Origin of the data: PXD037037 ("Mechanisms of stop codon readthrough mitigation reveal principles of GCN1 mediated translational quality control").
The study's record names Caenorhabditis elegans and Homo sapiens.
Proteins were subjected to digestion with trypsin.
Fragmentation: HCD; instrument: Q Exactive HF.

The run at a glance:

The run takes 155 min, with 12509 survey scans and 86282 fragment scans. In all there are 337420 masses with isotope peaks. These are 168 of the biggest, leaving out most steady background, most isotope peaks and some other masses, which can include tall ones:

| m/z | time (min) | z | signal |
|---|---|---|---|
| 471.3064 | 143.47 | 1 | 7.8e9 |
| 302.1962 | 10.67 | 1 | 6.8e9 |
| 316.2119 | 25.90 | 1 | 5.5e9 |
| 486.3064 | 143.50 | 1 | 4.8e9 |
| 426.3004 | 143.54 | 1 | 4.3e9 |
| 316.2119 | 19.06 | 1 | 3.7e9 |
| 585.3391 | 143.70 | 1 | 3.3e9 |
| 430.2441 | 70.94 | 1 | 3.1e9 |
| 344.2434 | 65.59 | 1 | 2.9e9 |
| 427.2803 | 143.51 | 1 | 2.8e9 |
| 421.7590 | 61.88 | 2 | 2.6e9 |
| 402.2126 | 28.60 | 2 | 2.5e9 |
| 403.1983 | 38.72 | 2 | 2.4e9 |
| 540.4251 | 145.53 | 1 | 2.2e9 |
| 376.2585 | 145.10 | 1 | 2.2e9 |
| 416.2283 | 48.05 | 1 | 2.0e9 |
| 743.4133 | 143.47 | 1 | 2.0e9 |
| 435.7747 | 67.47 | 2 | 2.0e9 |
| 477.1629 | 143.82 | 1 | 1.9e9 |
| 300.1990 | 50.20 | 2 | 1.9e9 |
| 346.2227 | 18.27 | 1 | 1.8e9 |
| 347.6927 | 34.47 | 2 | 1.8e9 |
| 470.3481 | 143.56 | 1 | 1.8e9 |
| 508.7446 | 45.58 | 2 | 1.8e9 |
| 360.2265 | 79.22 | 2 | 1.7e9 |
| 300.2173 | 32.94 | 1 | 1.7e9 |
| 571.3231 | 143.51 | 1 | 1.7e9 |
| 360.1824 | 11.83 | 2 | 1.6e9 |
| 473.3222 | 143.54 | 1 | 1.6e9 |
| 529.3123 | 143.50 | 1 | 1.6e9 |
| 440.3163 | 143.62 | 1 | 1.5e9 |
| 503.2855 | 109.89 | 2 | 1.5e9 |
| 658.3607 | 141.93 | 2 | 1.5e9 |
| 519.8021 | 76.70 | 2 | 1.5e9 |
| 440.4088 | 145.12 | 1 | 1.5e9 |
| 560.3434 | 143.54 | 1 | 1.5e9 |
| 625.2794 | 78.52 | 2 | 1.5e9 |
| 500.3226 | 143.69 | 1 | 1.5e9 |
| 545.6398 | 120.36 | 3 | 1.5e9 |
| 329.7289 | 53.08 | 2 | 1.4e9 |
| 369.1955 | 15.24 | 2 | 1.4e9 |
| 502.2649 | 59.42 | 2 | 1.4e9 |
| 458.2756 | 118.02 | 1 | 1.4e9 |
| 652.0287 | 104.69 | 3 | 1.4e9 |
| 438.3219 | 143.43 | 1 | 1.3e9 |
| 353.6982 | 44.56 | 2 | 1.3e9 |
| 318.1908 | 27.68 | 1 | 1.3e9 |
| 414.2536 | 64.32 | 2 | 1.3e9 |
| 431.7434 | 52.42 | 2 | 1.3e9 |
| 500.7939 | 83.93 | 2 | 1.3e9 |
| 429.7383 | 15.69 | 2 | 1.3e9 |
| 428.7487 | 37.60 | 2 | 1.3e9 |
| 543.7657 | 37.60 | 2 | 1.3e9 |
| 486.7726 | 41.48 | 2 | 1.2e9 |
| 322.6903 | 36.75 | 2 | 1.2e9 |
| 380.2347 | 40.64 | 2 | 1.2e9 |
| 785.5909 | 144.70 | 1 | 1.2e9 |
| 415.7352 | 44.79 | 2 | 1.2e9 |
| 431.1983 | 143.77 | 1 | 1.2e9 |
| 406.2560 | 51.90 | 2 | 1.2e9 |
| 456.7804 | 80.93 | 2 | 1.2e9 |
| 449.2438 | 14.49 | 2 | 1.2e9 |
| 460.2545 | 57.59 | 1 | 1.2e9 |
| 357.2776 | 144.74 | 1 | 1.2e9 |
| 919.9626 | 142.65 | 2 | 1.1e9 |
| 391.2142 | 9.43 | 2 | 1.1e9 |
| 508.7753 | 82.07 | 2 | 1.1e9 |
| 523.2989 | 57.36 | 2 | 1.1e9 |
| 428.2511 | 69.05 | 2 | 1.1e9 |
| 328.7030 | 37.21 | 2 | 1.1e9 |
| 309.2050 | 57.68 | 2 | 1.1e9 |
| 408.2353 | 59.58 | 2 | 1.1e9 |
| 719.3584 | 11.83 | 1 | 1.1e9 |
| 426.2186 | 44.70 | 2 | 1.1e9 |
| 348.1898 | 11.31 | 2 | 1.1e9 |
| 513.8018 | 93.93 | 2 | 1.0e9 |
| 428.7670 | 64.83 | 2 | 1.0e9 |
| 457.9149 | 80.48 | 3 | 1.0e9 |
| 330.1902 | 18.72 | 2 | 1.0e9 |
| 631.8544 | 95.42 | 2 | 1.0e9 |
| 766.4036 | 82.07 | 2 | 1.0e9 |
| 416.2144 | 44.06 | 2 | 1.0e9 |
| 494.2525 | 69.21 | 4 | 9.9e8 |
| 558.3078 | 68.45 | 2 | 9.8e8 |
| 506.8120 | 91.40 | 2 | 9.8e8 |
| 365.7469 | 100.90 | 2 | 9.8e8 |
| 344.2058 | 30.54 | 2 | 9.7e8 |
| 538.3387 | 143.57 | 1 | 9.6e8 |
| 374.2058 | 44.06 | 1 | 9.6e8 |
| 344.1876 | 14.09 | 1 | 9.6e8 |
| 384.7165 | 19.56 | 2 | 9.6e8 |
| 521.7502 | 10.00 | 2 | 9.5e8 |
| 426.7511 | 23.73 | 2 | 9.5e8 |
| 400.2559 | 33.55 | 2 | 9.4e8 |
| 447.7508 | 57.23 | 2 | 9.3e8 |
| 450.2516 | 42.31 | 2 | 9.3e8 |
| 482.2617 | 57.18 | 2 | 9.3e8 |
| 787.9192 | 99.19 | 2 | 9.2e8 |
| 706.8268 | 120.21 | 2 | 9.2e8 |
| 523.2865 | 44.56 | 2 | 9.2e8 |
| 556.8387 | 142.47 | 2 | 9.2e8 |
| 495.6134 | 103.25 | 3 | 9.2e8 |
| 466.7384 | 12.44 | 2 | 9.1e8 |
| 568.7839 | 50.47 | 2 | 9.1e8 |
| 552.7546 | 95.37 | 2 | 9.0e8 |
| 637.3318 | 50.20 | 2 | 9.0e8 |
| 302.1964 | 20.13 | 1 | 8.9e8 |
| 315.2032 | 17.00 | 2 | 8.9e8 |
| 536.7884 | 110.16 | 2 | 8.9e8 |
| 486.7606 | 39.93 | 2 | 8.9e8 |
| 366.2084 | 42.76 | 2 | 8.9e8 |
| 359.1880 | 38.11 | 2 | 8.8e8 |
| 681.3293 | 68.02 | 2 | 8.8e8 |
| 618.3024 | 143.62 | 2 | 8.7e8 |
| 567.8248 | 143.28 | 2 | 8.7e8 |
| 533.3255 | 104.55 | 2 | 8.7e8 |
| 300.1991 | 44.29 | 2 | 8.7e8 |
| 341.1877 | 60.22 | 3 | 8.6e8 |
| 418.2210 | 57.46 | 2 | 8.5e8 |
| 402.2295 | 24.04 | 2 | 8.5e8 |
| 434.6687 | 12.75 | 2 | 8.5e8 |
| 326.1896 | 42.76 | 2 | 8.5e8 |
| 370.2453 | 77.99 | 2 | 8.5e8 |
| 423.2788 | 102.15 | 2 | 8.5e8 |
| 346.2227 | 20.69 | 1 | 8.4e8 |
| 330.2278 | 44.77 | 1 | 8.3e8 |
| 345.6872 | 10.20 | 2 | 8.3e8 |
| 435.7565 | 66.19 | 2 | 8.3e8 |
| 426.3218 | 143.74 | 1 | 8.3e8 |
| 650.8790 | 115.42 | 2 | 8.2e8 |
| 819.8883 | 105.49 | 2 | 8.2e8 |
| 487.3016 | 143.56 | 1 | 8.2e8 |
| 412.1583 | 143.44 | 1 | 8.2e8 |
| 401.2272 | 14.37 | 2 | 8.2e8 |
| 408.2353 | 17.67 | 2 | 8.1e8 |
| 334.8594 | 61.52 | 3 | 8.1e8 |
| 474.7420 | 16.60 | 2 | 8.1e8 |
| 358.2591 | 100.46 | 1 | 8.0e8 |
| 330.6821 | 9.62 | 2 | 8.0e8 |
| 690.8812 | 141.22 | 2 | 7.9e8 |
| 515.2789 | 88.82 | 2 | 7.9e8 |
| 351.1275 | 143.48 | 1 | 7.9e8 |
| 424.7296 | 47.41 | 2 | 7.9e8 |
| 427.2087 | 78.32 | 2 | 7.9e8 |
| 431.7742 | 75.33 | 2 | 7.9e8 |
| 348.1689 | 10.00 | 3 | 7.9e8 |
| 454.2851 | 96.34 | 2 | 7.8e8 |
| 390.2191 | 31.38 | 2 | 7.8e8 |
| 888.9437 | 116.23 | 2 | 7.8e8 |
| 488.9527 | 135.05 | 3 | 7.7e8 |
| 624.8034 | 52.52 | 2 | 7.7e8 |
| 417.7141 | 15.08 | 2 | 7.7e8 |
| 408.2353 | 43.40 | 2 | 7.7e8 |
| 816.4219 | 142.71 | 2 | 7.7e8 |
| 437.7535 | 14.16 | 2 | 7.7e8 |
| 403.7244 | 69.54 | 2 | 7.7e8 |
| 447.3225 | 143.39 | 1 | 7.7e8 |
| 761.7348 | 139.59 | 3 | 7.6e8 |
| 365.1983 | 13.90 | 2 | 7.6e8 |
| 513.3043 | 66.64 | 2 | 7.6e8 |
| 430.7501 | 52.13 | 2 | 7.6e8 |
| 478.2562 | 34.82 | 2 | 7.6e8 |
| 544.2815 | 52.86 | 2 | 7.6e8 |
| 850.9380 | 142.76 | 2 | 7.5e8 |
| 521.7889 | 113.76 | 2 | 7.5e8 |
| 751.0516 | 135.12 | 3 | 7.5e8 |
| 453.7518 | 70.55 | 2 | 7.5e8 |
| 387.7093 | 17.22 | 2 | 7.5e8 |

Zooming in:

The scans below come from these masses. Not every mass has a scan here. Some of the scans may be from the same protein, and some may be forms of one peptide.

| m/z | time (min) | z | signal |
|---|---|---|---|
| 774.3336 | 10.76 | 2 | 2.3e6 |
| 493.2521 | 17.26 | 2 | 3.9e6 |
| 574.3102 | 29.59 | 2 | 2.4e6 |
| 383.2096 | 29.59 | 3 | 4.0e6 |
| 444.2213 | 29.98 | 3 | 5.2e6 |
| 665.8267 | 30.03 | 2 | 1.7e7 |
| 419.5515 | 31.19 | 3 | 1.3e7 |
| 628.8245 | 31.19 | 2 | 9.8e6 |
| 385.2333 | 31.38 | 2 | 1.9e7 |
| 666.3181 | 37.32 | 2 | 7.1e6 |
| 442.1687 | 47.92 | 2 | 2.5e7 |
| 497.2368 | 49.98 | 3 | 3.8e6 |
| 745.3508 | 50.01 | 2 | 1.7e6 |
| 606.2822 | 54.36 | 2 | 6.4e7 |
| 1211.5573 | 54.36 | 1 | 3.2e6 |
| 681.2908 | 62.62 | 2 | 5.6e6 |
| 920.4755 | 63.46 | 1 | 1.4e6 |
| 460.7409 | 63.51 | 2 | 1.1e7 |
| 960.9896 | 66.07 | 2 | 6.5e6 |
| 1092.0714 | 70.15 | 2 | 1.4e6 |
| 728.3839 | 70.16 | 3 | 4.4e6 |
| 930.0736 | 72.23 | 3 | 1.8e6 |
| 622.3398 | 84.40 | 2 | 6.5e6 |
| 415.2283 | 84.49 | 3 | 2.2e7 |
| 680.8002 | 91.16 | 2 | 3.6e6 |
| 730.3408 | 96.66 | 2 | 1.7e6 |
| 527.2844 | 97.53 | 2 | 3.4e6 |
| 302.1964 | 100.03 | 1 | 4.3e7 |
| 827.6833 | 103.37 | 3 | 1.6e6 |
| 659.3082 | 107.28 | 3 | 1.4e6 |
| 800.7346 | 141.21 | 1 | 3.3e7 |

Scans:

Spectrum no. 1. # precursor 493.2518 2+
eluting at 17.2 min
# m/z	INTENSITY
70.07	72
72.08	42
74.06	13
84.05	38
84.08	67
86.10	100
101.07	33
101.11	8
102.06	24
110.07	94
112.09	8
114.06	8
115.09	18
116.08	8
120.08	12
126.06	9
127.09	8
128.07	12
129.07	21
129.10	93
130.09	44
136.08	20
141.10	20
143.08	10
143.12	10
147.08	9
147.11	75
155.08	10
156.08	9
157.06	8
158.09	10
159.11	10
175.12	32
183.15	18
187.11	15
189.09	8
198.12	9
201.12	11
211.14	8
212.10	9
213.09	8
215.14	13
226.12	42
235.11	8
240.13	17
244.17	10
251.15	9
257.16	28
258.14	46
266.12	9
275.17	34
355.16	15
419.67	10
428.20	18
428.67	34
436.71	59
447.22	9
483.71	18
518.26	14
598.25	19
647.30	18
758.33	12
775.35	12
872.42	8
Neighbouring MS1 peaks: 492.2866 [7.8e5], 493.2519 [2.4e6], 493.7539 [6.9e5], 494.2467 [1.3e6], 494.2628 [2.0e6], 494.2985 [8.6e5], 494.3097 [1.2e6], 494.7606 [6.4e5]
Identified fragments: 86.10 [immonium L/I] | 129.10 [y1-H2O] | 147.11 [y1] | 70.07 [immonium P] | 84.08 [immonium K-NH3] | 436.71 [y8(2+)] | 258.14 [y2-NH3] | 130.09 [y1-NH3] | 84.05 [immonium E-H2O] | 275.17 [y2] | 101.07 [immonium Q] | 257.16 [y2-H2O] | 102.06 [immonium E] | 598.25 [int(PQEAGD)] | 428.20 [y8-NH3(2+)] | 183.15 [a2] | 647.30 [y6] | 355.16 [int(PQE)] | 518.26 [y5] | 775.35 [y7] | 758.33 [y7-NH3] | 447.22 [y4] | 872.42 [y8] | 211.14 [b2] | 101.11 [immonium K]
Best match: LPQEAGDQK - 0.99

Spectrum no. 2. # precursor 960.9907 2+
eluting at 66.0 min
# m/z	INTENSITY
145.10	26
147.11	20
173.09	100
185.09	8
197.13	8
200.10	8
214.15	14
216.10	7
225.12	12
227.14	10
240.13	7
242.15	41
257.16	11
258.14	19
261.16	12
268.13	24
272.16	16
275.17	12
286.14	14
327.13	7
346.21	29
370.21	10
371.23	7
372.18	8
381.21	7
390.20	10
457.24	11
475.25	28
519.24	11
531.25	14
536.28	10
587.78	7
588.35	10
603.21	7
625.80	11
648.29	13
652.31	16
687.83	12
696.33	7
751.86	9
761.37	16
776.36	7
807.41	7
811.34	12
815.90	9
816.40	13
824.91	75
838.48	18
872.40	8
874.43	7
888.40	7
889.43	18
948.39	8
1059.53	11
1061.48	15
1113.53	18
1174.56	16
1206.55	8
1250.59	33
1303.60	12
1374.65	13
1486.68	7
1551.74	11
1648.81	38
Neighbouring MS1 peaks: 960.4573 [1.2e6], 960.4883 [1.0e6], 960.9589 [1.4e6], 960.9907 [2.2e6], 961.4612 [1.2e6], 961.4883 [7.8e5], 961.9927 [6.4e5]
Identified fragments: no ion series assigned
Best match: not identified
A peptide near this m/z would explain some peaks: LQQSEQM(ox)VAQLEEENK [z=2] - 147.11 [y1] | 242.15 [b2] | 261.16 [y2] | 370.21 [b3] | 390.20 [y3] | 457.24 [b4] | 519.24 [y4] | 648.29 [y5] | 761.37 [y6] | 889.43 [y7] | 1059.53 [y9]

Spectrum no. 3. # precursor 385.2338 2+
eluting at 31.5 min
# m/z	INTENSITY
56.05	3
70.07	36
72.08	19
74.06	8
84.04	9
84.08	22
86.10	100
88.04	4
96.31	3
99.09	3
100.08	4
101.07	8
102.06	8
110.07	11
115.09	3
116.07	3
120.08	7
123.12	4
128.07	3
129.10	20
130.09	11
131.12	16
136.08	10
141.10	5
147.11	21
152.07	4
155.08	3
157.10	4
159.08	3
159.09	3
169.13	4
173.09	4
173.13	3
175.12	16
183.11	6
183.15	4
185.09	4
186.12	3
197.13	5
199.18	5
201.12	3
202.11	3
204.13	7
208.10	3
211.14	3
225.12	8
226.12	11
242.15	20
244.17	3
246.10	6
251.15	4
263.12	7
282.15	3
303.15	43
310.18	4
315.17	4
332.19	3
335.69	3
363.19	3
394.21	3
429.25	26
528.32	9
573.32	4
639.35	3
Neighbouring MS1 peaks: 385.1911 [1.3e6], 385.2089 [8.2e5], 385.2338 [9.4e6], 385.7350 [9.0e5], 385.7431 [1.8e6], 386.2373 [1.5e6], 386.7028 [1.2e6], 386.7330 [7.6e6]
Identified fragments: 86.10 [immonium L/I] | 70.07 [immonium P] | 429.25 [y4] | 84.08 [immonium K-NH3] | 147.11 [y1] | 242.15 [b2] | 129.10 [y1-H2O] | 72.08 [immonium V] | 130.09 [y1-NH3] | 226.12 [int(PQ)] | 84.04 [immonium Q-NH3] | 528.32 [y5] | 225.12 [b2-NH3] | 101.07 [immonium Q] | 204.13 [y2] | 197.13 [int(VP)] | 169.13 [int(VP-CO)] | 315.17 [y3-NH3] | 639.35 [y6-NH3] | 332.19 [y3] | 186.12 [y2-H2O]
Best match: LQVPQGK - 0.98

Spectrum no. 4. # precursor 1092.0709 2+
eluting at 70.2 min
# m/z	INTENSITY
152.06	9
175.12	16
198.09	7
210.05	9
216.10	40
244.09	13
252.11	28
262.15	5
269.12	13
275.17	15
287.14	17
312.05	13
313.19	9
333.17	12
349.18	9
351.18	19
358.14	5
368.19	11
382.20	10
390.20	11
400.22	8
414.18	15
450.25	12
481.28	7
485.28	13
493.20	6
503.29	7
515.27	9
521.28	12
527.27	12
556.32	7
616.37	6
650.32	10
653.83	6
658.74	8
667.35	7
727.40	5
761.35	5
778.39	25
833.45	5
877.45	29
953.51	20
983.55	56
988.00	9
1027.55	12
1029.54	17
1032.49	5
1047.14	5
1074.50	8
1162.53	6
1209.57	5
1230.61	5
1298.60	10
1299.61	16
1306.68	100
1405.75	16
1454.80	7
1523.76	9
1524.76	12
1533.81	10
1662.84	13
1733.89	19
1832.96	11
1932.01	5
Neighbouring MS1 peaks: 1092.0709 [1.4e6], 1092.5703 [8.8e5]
Identified fragments: 1306.68 [y13] | 877.45 [b8] | 252.11 [b2] | 778.39 [b7] | 953.51 [y10] | 1733.89 [y17] | 351.18 [b3] | 175.12 [y1] | 1405.75 [y14] | 485.28 [y5] | 1662.84 [y16] | 450.25 [b4] | 333.17 [b3-H2O] | 1524.76 [b14-NH3+i] | 521.28 [b5] | 1832.96 [y18] | 650.32 [b6] | 1533.81 [y15] | 1523.76 [b14-NH3] | 313.19 [int(NVV)] | 556.32 [y6] | 1932.01 [y19] | 1230.61 [b11] | 761.35 [b7-NH3]
Best match: HNVVAEQVPQQPVNSAPGGVR - 0.99

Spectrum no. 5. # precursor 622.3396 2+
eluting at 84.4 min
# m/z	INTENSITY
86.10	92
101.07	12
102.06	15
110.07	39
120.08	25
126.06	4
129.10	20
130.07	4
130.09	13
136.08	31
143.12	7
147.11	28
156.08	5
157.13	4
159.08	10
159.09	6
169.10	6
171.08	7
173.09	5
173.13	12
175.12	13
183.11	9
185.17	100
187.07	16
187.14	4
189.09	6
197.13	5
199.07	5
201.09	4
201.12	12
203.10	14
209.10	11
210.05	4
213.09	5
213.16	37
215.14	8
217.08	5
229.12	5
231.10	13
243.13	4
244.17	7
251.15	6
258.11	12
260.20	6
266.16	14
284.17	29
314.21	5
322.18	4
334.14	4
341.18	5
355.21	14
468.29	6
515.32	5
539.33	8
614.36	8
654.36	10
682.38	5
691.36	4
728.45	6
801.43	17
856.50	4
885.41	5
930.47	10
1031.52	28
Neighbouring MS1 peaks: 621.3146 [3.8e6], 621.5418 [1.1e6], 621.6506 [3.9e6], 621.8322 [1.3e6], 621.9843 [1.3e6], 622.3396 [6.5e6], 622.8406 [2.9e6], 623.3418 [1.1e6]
Identified fragments: 185.17 [a2] | 86.10 [immonium L/I] | 110.07 [immonium H] | 213.16 [b2] | 284.17 [y2] | 147.11 [y1] | 1031.52 [y9] | 120.08 [immonium F] | 129.10 [y1-H2O] | 801.43 [y7] | 187.07 [int(DA)] | 102.06 [immonium E] | 355.21 [y3] | 203.10 [int(TE-CO)] | 266.16 [y2-H2O] | 231.10 [int(TE)] | 130.09 [y1-NH3] | 209.10 [int(AH)] | 654.36 [y6] | 159.08 [int(DA-CO)] | 930.47 [y8] | 539.33 [y5] | 215.14 [int(IT)] | 468.29 [y4] | 213.09 [int(TE-H2O)] | 197.13 [int(IT-H2O)] | 314.21 [b3] | 322.18 [int(LAH)] | 187.14 [int(IT-CO)] | 334.14 [int(FDA)]
Best match: VITEFDALAHK - 0.99

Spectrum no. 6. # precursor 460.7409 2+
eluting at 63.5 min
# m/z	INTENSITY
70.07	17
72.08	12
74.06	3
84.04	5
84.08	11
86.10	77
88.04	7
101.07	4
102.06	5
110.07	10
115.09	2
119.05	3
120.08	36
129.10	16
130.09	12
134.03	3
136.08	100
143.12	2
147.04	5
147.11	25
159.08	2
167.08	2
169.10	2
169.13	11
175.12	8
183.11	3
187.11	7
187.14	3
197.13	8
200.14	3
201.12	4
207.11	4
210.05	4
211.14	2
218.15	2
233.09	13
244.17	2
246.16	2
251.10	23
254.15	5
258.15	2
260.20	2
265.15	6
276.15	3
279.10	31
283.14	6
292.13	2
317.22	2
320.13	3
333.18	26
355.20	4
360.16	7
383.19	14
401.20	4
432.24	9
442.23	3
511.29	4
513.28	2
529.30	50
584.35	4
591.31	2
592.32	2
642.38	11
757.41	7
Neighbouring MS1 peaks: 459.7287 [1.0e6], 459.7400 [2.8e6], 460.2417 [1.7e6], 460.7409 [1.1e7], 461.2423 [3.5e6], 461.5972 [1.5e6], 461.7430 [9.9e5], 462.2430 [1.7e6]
Identified fragments: 136.08 [immonium Y] | 86.10 [immonium L/I] | 529.30 [y5] | 279.10 [b2] | 333.18 [y3] | 147.11 [y1] | 251.10 [a2] | 70.07 [immonium P] | 129.10 [y1-H2O] | 383.19 [int(PVGE)] | 130.09 [y1-NH3] | 72.08 [immonium V] | 84.08 [immonium K-NH3] | 169.13 [int(PV-CO)] | 642.38 [y6] | 432.24 [y4] | 197.13 [int(PV)] | 88.04 [immonium D] | 757.41 [y7] | 265.15 [y5(2+)] | 254.15 [int(PVG)] | 102.06 [immonium E] | 84.04 [immonium E-H2O] | 511.29 [y5-H2O] | 276.15 [y2] | 211.14 [int(IP)] | 258.15 [y2-H2O]
Best match: YDIPVGEK - 0.99

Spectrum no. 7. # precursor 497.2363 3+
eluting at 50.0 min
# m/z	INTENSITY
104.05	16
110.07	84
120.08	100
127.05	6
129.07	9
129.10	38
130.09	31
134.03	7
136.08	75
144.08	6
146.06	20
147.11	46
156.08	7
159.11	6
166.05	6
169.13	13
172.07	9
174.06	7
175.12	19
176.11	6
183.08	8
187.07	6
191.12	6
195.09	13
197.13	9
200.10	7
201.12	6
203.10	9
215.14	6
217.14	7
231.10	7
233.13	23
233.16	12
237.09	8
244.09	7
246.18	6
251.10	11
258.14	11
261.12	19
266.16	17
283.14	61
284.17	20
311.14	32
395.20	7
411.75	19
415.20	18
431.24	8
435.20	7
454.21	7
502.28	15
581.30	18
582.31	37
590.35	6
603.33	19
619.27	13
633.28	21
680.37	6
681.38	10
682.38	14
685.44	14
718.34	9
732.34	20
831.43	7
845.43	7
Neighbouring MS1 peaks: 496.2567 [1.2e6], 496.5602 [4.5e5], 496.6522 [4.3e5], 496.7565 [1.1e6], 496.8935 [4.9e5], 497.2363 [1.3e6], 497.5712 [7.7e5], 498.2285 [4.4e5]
Identified fragments: 120.08 [immonium F] | 110.07 [immonium H] | 147.11 [y1] | 129.10 [y1-H2O] | 130.09 [y1-NH3] | 284.17 [y2] | 603.33 [y5] | 266.16 [y2-H2O] | 502.28 [y4] | 172.07 [b2] | 431.24 [y3] | 831.43 [y7] | 144.08 [a2]
Best match: NGETEQDITAFHK - 0.99

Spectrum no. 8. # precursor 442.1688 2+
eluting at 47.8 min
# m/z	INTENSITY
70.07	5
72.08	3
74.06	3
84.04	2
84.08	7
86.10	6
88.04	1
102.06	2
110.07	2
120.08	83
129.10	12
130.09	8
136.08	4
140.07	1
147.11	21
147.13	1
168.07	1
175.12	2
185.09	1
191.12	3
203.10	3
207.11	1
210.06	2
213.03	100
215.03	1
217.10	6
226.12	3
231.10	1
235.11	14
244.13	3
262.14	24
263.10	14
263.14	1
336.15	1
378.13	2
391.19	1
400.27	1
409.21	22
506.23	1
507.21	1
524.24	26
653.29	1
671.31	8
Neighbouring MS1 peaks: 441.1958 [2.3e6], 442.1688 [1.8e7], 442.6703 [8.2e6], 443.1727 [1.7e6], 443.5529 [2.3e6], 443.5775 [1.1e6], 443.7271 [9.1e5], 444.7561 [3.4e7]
Identified fragments: no ion series assigned
Best match: unknown

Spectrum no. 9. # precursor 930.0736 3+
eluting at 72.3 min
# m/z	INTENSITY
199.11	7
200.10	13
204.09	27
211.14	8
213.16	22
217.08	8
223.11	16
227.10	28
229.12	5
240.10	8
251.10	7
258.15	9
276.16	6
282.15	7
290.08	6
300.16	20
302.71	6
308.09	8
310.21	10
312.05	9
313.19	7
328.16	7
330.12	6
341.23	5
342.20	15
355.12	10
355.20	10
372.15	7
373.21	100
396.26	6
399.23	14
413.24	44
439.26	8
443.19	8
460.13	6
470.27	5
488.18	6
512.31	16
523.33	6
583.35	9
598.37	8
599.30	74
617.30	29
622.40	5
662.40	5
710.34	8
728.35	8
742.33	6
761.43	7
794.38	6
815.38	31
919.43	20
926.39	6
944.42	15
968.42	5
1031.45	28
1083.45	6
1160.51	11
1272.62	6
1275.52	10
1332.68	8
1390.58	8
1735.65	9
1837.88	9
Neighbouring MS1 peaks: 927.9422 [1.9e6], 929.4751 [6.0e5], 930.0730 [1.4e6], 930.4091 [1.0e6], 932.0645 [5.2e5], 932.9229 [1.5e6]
Identified fragments: 373.21 [y3] | 599.30 [y5] | 413.24 [b4] | 815.38 [y7] | 1031.45 [y9] | 227.10 [int(EP)] | 213.16 [b2] | 300.16 [y5(2+)] | 512.31 [b5] | 342.20 [b3] | 944.42 [y8] | 399.23 [int(VEAV)] | 200.10 [int(AQ)] | 1160.51 [y10] | 1275.52 [y11] | 355.20 [y3-H2O] | 258.15 [y2-H2O] | 583.35 [b6] | 728.35 [y6] | 710.34 [y6-H2O] | 443.19 [int(AQQD)] | 217.08 [int(ES)] | 328.16 [int(AQQ)] | 199.11 [int(EP-CO)] | 372.15 [int(QQD)] | 460.13 [int(DDND)] | 276.16 [y2] | 229.12 [int(VE)]
Best match: IVEAVAQQDVDDNDDESESEPEPEK via the M+1 peak - 0.98

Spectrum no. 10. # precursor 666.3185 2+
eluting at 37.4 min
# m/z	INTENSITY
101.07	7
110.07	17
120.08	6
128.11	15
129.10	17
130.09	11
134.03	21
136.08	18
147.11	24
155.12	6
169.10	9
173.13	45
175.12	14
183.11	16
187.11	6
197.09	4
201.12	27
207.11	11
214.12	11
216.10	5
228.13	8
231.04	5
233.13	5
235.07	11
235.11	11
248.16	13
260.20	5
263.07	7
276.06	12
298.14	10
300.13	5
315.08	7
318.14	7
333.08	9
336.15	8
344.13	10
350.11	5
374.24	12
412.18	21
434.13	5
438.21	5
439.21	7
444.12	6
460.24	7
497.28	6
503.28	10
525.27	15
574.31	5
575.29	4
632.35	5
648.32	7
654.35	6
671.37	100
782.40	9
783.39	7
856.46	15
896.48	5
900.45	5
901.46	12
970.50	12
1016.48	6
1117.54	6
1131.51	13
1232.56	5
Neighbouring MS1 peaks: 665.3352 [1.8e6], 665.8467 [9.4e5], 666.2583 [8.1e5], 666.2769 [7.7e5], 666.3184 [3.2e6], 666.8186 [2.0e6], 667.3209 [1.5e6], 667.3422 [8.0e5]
Identified fragments: 671.37 [y6] | 173.13 [a2] | 201.12 [b2] | 147.11 [y1] | 412.18 [int(PAEN)] | 129.10 [y1-H2O] | 183.11 [b2-H2O] | 856.46 [y8] | 525.27 [int(PAENI)] | 1131.51 [y10] | 374.24 [y3] | 276.06 [int(C(cam)N(deam))] | 130.09 [y1-NH3] | 503.28 [y4] | 298.14 [int(PAE)] | 333.08 [int(C(cam)N(deam)G)] | 169.10 [int(PA)] | 782.40 [y7-NH3] | 228.13 [int(NI)] | 101.07 [immonium Q] | 654.35 [y6-NH3] | 260.20 [y2] | 434.13 [int(TC(cam)N(deam)G)] | 1232.56 [y11]
Best match: VTC(cam)N(deam)GQPAENIK - 0.95

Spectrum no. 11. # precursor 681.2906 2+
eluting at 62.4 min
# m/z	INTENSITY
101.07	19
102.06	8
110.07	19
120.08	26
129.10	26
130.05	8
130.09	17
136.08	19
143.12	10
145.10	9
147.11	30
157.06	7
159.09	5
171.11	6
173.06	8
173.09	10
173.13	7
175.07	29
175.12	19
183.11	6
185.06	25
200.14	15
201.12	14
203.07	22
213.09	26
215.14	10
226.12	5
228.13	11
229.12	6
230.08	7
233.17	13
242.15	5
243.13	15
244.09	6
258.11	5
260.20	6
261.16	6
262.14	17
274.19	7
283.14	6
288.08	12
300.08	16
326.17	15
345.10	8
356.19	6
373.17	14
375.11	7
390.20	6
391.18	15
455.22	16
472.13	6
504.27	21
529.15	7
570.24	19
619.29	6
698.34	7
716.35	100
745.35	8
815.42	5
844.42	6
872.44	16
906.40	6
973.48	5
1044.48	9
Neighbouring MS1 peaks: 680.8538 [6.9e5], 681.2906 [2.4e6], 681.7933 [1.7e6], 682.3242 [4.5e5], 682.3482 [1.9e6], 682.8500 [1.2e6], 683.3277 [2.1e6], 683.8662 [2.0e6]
Identified fragments: 716.35 [y6] | 147.11 [y1] | 175.07 [a2] | 213.09 [int(PD)] | 129.10 [y1-H2O] | 185.06 [b2-H2O] | 203.07 [b2] | 504.27 [y4] | 570.24 [int(PDIED)] | 130.09 [y1-NH3] | 262.14 [y2] | 872.44 [y8] | 300.08 [b3-H2O] | 455.22 [int(PDIE)] | 243.13 [int(IE)] | 326.17 [int(PDI)] | 391.18 [y3] | 201.12 [int(DI-CO)] | 373.17 [y3-H2O] | 288.08 [int(DGD)] | 215.14 [int(IE-CO)] | 1044.48 [y10] | 345.10 [int(DGDG)] | 173.06 [int(DG)] | 102.06 [immonium E] | 529.15 [b6-H2O] | 230.08 [int(GDG)] | 698.34 [y6-H2O] | 375.11 [b4] | 619.29 [y5] | 229.12 [int(DI)] | 472.13 [b5-H2O] | 815.42 [y7]
Best match: DSDGDGVPDIEDK - 0.99

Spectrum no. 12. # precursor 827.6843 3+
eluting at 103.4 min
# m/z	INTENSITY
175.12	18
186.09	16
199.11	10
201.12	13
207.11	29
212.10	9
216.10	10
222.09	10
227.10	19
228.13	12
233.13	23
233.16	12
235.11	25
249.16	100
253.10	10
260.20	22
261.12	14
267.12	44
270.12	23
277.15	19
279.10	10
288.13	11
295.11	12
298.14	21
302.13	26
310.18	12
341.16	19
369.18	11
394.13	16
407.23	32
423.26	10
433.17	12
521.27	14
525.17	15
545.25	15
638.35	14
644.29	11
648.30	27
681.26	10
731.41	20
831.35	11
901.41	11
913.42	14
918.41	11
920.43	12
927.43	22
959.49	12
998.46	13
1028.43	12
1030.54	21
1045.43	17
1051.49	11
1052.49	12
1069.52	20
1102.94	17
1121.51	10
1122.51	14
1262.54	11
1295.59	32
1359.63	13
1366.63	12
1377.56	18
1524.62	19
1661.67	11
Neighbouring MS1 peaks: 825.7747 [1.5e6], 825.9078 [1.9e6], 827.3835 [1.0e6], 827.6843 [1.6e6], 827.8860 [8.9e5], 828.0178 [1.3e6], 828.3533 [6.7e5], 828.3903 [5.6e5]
Identified fragments: 249.16 [a2] | 260.20 [y2] | 1524.62 [y12] | 277.15 [b2] | 1377.56 [y11] | 1045.43 [y17(2+)] | 1102.94 [y18(2+)] | 638.35 [y5] | 913.42 [y7] | 1028.43 [y8] | 1262.54 [y10] | 831.35 [y13(2+)] | 1661.67 [y13] | 423.26 [y3]
Best match: LYDGENQHFDSFDC(cam)DTNYIK - 0.99

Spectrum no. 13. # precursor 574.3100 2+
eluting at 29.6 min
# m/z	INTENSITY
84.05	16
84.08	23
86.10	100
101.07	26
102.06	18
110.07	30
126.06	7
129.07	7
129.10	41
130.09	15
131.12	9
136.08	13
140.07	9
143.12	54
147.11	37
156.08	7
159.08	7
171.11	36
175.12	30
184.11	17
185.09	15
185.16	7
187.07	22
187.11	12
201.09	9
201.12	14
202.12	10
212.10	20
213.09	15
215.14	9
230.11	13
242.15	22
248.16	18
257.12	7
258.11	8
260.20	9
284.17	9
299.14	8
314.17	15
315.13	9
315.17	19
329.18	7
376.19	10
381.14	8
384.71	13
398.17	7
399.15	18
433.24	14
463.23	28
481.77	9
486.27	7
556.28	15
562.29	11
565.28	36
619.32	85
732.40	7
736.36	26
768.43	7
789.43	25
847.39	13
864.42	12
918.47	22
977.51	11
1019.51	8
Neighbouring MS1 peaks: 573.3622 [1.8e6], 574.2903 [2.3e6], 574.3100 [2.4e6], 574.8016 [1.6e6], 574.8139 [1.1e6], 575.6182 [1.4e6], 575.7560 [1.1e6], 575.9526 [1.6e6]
Identified fragments: 86.10 [immonium L/I] | 143.12 [a2] | 129.10 [y1-H2O] | 147.11 [y1] | 171.11 [b2] | 110.07 [immonium H] | 736.36 [y6] | 101.07 [immonium Q] | 84.08 [immonium K-NH3] | 84.05 [immonium Q-NH3] | 130.09 [y1-NH3] | 136.08 [immonium Y] | 847.39 [y7-NH3] | 864.42 [y7] | 977.51 [y8] | 284.17 [y2] | 329.18 [int(IQS)] | 486.27 [y4]
Best match: AVIQSYTTHK - 0.99

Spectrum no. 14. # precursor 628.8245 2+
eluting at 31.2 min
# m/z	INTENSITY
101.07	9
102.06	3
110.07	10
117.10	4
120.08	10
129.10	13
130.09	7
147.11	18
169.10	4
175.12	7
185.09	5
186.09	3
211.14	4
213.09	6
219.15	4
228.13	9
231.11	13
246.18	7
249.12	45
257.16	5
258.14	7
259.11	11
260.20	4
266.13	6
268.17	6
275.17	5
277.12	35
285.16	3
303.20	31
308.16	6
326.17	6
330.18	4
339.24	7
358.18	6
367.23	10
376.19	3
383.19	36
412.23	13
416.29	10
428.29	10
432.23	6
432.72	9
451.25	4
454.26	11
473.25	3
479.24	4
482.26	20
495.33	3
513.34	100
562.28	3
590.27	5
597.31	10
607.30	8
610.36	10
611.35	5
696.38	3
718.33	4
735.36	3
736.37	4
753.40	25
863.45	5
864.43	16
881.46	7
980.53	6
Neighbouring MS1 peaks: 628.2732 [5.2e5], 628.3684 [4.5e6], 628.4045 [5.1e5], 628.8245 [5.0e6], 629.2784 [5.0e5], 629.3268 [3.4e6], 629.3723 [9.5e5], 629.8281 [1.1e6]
Identified fragments: 249.12 [a2] | 277.12 [b2] | 753.40 [y7] | 147.11 [y1] | 864.43 [y8-NH3] | 412.23 [y3] | 129.10 [y1-H2O] | 259.11 [b2-H2O] | 120.08 [immonium F] | 110.07 [immonium H] | 597.31 [y5] | 228.13 [int(VQ)] | 432.72 [y8-NH3(2+)] | 101.07 [immonium Q] | 881.46 [y8] | 258.14 [y2-NH3] | 130.09 [y1-NH3] | 980.53 [y9] | 266.13 [int(HQ)] | 358.18 [b3-H2O] | 432.23 [int(FVQG)] | 275.17 [y2] | 257.16 [y2-H2O] | 736.37 [y7-NH3] | 285.16 [int(VQG)] | 186.09 [int(QG)] | 696.38 [y6] | 376.19 [b3] | 102.06 [a1]
Best match: EFVQGVNAHQK - 0.99

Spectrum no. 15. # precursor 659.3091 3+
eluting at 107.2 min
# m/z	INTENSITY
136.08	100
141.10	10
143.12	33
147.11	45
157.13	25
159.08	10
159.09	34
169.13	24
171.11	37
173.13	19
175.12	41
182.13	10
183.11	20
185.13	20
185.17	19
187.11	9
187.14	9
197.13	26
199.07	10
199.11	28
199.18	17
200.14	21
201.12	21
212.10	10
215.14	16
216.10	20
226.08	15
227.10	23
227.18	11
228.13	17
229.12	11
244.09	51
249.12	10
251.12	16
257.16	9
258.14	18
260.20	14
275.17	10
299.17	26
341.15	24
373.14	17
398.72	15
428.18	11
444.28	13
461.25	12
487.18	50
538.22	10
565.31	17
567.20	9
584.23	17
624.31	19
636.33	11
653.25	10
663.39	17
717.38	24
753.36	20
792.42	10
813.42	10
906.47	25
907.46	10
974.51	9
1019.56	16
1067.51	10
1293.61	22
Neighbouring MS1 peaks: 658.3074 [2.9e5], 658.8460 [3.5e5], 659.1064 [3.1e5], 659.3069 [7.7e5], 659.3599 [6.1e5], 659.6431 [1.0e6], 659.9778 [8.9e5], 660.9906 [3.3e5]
Identified fragments: 136.08 [immonium Y] | 244.09 [b2] | 487.18 [b4] | 147.11 [y1] | 159.09 [immonium W] | 341.15 [int(ENP)] | 1293.61 [y10] | 216.10 [a2] | 753.36 [y5] | 624.31 [y4] | 258.14 [y2-NH3] | 373.14 [b3] | 584.23 [b5] | 226.08 [b2-H2O] | 461.25 [y3] | 428.18 [int(PENS)] | 275.17 [y2] | 567.20 [b5-NH3] | 257.16 [y2-H2O]
Best match: NEENPVPENSLEYWQK - 0.99

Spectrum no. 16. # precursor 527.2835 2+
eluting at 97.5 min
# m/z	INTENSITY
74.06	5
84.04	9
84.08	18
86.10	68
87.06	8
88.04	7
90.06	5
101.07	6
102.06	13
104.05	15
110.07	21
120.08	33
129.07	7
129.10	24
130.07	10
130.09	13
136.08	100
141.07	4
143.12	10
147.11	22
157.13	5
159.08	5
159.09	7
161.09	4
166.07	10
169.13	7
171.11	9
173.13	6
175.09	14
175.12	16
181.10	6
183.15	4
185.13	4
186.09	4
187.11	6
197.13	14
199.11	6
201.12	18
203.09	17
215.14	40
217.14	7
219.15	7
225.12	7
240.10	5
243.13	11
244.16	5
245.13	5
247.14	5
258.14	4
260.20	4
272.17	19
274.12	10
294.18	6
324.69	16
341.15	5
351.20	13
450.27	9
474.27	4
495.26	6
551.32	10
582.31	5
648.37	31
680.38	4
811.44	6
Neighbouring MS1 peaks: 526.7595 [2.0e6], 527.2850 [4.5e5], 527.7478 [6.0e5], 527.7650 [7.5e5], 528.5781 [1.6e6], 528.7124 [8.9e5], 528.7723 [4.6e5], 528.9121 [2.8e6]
Identified fragments: 136.08 [immonium Y] | 86.10 [immonium L/I] | 215.14 [a2] | 120.08 [immonium F] | 648.37 [y6] | 129.10 [y1-H2O] | 147.11 [y1] | 84.08 [immonium K-NH3] | 201.12 [int(TV)] | 324.69 [y6(2+)] | 351.20 [y3] | 102.06 [a1] | 130.09 [y1-NH3] | 243.13 [b2] | 551.32 [y5] | 84.04 [immonium E-H2O] | 450.27 [y4] | 171.11 [int(PT-CO)] | 225.12 [b2-H2O] | 199.11 [int(PT)] | 181.10 [int(PT-H2O)] | 173.13 [int(TV-CO)] | 811.44 [y7] | 294.18 [y2] | 74.06 [immonium T] | 258.14 [int(TVG)]
Best match: ELYPTVGFK - 0.99

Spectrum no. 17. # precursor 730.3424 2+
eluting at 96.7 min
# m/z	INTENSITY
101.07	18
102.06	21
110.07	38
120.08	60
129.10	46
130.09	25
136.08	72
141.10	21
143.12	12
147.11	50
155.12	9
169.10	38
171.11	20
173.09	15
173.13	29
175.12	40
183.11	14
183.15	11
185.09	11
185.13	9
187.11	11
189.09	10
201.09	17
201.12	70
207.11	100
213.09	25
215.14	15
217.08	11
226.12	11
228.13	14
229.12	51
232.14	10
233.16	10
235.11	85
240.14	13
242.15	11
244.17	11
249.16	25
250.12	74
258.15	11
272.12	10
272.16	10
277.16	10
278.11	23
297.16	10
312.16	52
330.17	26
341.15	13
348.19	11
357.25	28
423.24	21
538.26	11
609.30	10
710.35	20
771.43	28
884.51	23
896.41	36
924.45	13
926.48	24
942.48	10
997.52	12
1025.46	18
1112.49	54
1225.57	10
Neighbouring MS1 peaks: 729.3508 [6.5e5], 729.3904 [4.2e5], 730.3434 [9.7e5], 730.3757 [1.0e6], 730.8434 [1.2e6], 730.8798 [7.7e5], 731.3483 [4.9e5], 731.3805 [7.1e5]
Identified fragments: 207.11 [a2] | 235.11 [b2] | 120.08 [immonium F] | 1112.49 [y10] | 312.16 [int(ISE-H2O)] | 896.41 [y8] | 330.17 [int(ISE)] | 102.06 [immonium E] | 423.24 [y3] | 710.35 [y6] | 1025.46 [y9] | 348.19 [b3] | 538.26 [y4] | 609.30 [y5] | 1225.57 [y11]
Best match: SFISEGETADRTF - 0.99

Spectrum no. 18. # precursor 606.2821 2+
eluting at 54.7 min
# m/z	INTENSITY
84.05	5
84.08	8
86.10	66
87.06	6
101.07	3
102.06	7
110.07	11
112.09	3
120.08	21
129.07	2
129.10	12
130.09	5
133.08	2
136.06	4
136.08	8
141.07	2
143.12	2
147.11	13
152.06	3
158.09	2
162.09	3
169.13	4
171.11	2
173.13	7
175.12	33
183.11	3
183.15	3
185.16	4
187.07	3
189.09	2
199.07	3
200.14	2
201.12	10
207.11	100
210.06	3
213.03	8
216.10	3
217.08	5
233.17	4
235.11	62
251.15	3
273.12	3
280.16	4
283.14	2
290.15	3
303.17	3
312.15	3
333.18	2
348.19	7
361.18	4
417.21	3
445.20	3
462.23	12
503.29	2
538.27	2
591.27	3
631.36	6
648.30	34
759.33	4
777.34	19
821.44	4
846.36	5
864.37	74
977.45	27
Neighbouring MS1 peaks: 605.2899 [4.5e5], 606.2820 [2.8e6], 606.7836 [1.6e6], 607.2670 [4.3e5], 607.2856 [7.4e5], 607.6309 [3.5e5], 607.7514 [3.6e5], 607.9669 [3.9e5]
Against scan 17, this peptide measures about 248.12 Da lighter. Shared peaks include that scan's b2 and b3. Moved by the same mass: that scan's y3 to 175.12 (y1 here), y4 to 290.15 (y2 here), y5 to 361.18 (y3 here), y6 to 462.23 (y4 here), y8 to 648.30 (y6 here).
Identified fragments: 207.11 [a2] | 864.37 [y8] | 86.10 [immonium L/I] | 235.11 [b2] | 648.30 [y6] | 175.12 [y1] | 977.45 [y9] | 120.08 [immonium F] | 777.34 [y7] | 462.23 [y4] | 201.12 [int(IS)] | 348.19 [b3] | 173.13 [int(IS-CO)] | 102.06 [immonium E] | 84.05 [immonium E-H2O] | 846.36 [y8-H2O] | 217.08 [int(SE)] | 361.18 [y3] | 759.33 [y7-H2O] | 273.12 [y2-NH3] | 445.20 [y4-NH3] | 112.09 [immonium R-NH3] | 199.07 [int(SE-H2O)] | 290.15 [y2] | 591.27 [y5] | 187.07 [int(EG)] | 417.21 [b4-H2O] | 183.11 [int(IS-H2O)] | 158.09 [y1-NH3] | 189.09 [int(SE-CO)]
Best match: SFISEGETADR - 0.99

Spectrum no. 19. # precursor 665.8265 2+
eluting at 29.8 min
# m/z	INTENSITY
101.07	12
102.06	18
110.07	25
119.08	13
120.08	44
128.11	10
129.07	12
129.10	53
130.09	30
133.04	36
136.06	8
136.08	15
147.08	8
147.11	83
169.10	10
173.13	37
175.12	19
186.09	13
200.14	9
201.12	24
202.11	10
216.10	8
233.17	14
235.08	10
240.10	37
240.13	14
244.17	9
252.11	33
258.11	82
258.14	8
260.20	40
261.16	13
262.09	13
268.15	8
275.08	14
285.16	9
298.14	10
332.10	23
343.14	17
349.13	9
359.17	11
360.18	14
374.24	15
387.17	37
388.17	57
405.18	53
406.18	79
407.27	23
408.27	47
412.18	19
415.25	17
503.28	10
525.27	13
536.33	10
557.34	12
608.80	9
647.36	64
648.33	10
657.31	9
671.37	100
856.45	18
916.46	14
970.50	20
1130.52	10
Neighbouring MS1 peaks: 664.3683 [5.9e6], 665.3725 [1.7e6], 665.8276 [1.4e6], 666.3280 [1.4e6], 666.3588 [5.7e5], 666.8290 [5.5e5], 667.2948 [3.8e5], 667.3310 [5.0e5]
Compared with scan 10, this peptide measures about 0.98 Da lighter. The peaks in common include that scan's b2, y1, y2, y3, y4, y6 and y8. Shifted by that mass: scan 10's y10 to 1130.52.
Identified fragments: 671.37 [y6] | 147.11 [y1] | 129.10 [y1-H2O] | 260.20 [y2] | 173.13 [a2] | 133.04 [immonium C(cam)] | 130.09 [y1-NH3] | 201.12 [b2] | 332.10 [int(C(cam)NG)] | 970.50 [y9] | 412.18 [int(PAEN)] | 856.45 [y8] | 102.06 [immonium E] | 343.14 [b3-H2O] | 374.24 [y3] | 525.27 [int(PAENI)] | 101.07 [immonium Q] | 1130.52 [y10] | 298.14 [int(PAE)] | 503.28 [y4] | 657.31 [parent-NH3(2+)]
Best match: VTC(cam)NGQPAENIK - 0.99

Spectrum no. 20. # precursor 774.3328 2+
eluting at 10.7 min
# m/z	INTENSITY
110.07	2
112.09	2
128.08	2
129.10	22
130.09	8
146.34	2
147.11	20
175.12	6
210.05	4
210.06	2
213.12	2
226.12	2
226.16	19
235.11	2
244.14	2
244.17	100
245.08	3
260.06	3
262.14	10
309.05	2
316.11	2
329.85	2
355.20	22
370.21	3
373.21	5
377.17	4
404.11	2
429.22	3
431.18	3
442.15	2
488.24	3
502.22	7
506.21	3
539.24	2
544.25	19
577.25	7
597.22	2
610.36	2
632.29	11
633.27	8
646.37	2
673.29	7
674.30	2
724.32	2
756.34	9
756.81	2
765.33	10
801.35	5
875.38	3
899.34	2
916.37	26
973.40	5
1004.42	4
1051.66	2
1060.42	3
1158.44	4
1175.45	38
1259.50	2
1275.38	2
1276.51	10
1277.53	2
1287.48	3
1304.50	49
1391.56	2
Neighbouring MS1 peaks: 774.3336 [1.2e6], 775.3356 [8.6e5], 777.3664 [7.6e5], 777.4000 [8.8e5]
Identified fragments: 244.17 [y2] | 1304.50 [b13] | 1175.45 [b12] | 916.37 [b9] | 355.20 [y3-H2O] | 129.10 [y1-H2O] | 147.11 [y1] | 544.25 [b5] | 226.16 [y2-H2O] | 632.29 [y6] | 765.33 [parent-H2O(2+)] | 1276.51 [a13] | 130.09 [y1-NH3] | 673.29 [b6] | 801.35 [b8] | 973.40 [b10] | 373.21 [y3] | 1004.42 [y10] | 1158.44 [b12-NH3] | 429.22 [b4] | 875.38 [y9] | 1060.42 [b11] | 1287.48 [b13-NH3] | 245.08 [int(DE)] | 488.24 [y4] | 112.09 [immonium R-NH3] | 1391.56 [y14] | 244.14 [b2] | 899.34 [b9-NH3]
Best match: RSANDEGADGSDEPK - 0.99

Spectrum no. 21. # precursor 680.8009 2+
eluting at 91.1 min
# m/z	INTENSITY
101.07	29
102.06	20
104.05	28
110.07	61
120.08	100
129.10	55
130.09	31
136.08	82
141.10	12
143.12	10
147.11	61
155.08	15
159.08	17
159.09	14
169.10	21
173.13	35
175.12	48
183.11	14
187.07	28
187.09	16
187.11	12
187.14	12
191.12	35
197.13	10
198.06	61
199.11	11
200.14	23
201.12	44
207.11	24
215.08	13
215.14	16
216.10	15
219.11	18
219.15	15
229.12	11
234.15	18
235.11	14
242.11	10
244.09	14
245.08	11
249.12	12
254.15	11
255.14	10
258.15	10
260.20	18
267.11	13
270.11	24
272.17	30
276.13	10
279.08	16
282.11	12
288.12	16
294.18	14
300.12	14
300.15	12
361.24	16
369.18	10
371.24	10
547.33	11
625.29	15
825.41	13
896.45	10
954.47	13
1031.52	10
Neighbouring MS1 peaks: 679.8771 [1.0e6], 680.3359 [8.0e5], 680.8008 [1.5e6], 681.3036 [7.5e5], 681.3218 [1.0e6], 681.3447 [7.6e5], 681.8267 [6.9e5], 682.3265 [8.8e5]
Identified fragments: 136.08 [immonium Y] | 147.11 [y1] | 129.10 [y1-H2O] | 130.09 [y1-NH3] | 101.07 [immonium Q] | 104.05 [immonium M] | 102.06 [immonium E] | 260.20 [y2] | 361.24 [y3] | 279.08 [b2] | 159.09 [immonium W] | 954.47 [y7] | 215.08 [b2-CH4SO] | 547.33 [y4]
Best match: M(ox)MQDEYWTLK - 0.75; or MM(ox)QDEYWTLK - 0.20
Too few site-determining ions to place the modification firmly.

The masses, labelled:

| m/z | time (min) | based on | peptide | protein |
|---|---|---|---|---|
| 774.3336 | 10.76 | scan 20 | RSANDEGADGSDEPK | ssb-1 |
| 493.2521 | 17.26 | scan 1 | LPQEAGDQK | nasp-1 |
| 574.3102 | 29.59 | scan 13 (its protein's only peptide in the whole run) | AVIQSYTTHK | pmk-3 (rests on one peptide) |
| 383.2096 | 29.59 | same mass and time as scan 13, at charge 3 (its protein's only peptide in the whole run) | AVIQSYTTHK | pmk-3 (rests on one peptide) |
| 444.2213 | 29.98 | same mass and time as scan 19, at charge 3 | VTC(cam)NGQPAENIK | ttr-18 |
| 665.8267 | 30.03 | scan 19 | VTC(cam)NGQPAENIK | ttr-18 |
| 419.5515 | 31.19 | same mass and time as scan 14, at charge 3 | EFVQGVNAHQK | SH3 domain-containing protein (A6ZJ46) |
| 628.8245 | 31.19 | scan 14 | EFVQGVNAHQK | SH3 domain-containing protein (A6ZJ46) |
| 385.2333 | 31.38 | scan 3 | LQVPQGK | Protein PFC0760c-like (G5EFT0) |
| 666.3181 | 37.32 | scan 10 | VTC(cam)N(deam)GQPAENIK | ttr-18 |
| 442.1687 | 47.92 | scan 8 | unknown | - |
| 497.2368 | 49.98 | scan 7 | NGETEQDITAFHK | SH3 domain-containing protein (A6ZJ46) |
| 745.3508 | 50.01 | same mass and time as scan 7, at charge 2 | NGETEQDITAFHK | SH3 domain-containing protein (A6ZJ46) |
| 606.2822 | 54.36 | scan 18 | SFISEGETADR | ttr-18 |
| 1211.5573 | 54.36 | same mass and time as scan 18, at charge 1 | SFISEGETADR | ttr-18 |
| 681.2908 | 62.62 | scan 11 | DSDGDGVPDIEDK | Protein PFC0760c-like (G5EFT0) |
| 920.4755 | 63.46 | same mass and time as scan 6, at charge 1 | YDIPVGEK | Protein PFC0760c-like (G5EFT0) |
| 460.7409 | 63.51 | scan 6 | YDIPVGEK | Protein PFC0760c-like (G5EFT0) |
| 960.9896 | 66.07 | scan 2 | unknown | - |
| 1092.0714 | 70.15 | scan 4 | HNVVAEQVPQQPVNSAPGGVR | SH3 domain-containing protein (A6ZJ46) |
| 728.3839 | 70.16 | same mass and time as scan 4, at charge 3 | HNVVAEQVPQQPVNSAPGGVR | SH3 domain-containing protein (A6ZJ46) |
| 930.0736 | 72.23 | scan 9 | IVEAVAQQDVDDNDDESESEPEPEK via the M+1 peak | Protein PFC0760c-like (G5EFT0) |
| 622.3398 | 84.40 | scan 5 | VITEFDALAHK | SH3 domain-containing protein (A6ZJ46) |
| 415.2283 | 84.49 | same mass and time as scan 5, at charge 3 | VITEFDALAHK | SH3 domain-containing protein (A6ZJ46) |
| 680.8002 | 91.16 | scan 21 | M(ox)MQDEYWTLK (site uncertain) | ssb-1 |
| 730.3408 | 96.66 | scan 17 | SFISEGETADRTF | ttr-18 |
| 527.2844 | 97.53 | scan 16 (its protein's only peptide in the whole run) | ELYPTVGFK | gid-1 (rests on one peptide) |
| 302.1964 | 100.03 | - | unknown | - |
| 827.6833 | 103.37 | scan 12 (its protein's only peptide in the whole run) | LYDGENQHFDSFDC(cam)DTNYIK | Lipoprotein (Q9U2G6) (rests on one peptide) |
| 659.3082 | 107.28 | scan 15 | NEENPVPENSLEYWQK | ssb-1 |
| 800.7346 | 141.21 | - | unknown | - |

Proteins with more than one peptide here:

- Scans 3, 6, 9 and 11: 4 peptides of Protein PFC0760c-like (CELE_T12D8.9, G5EFT0). These scans cover residues 347-353, 669-693, 881-893 and 914-921 of its 1183 residues.
- Scans 4, 5, 7 and 14: 4 peptides of SH3 domain-containing protein (CELE_F49E2.2, A6ZJ46). These scans cover residues 145-166, 197-209 and 397-417 of its 576 residues.
- Scans 10, 17, 18 and 19: 3 peptides of Transthyretin-like family protein (ttr-18, Q17473). These scans cover residues 32-43 and 107-119 of its 139 residues.
- Scans 15, 20 and 21: 3 peptides of Lupus La protein (ssb-1, O01806). These scans cover residues 91-106, 183-192 and 364-378 of its 396 residues.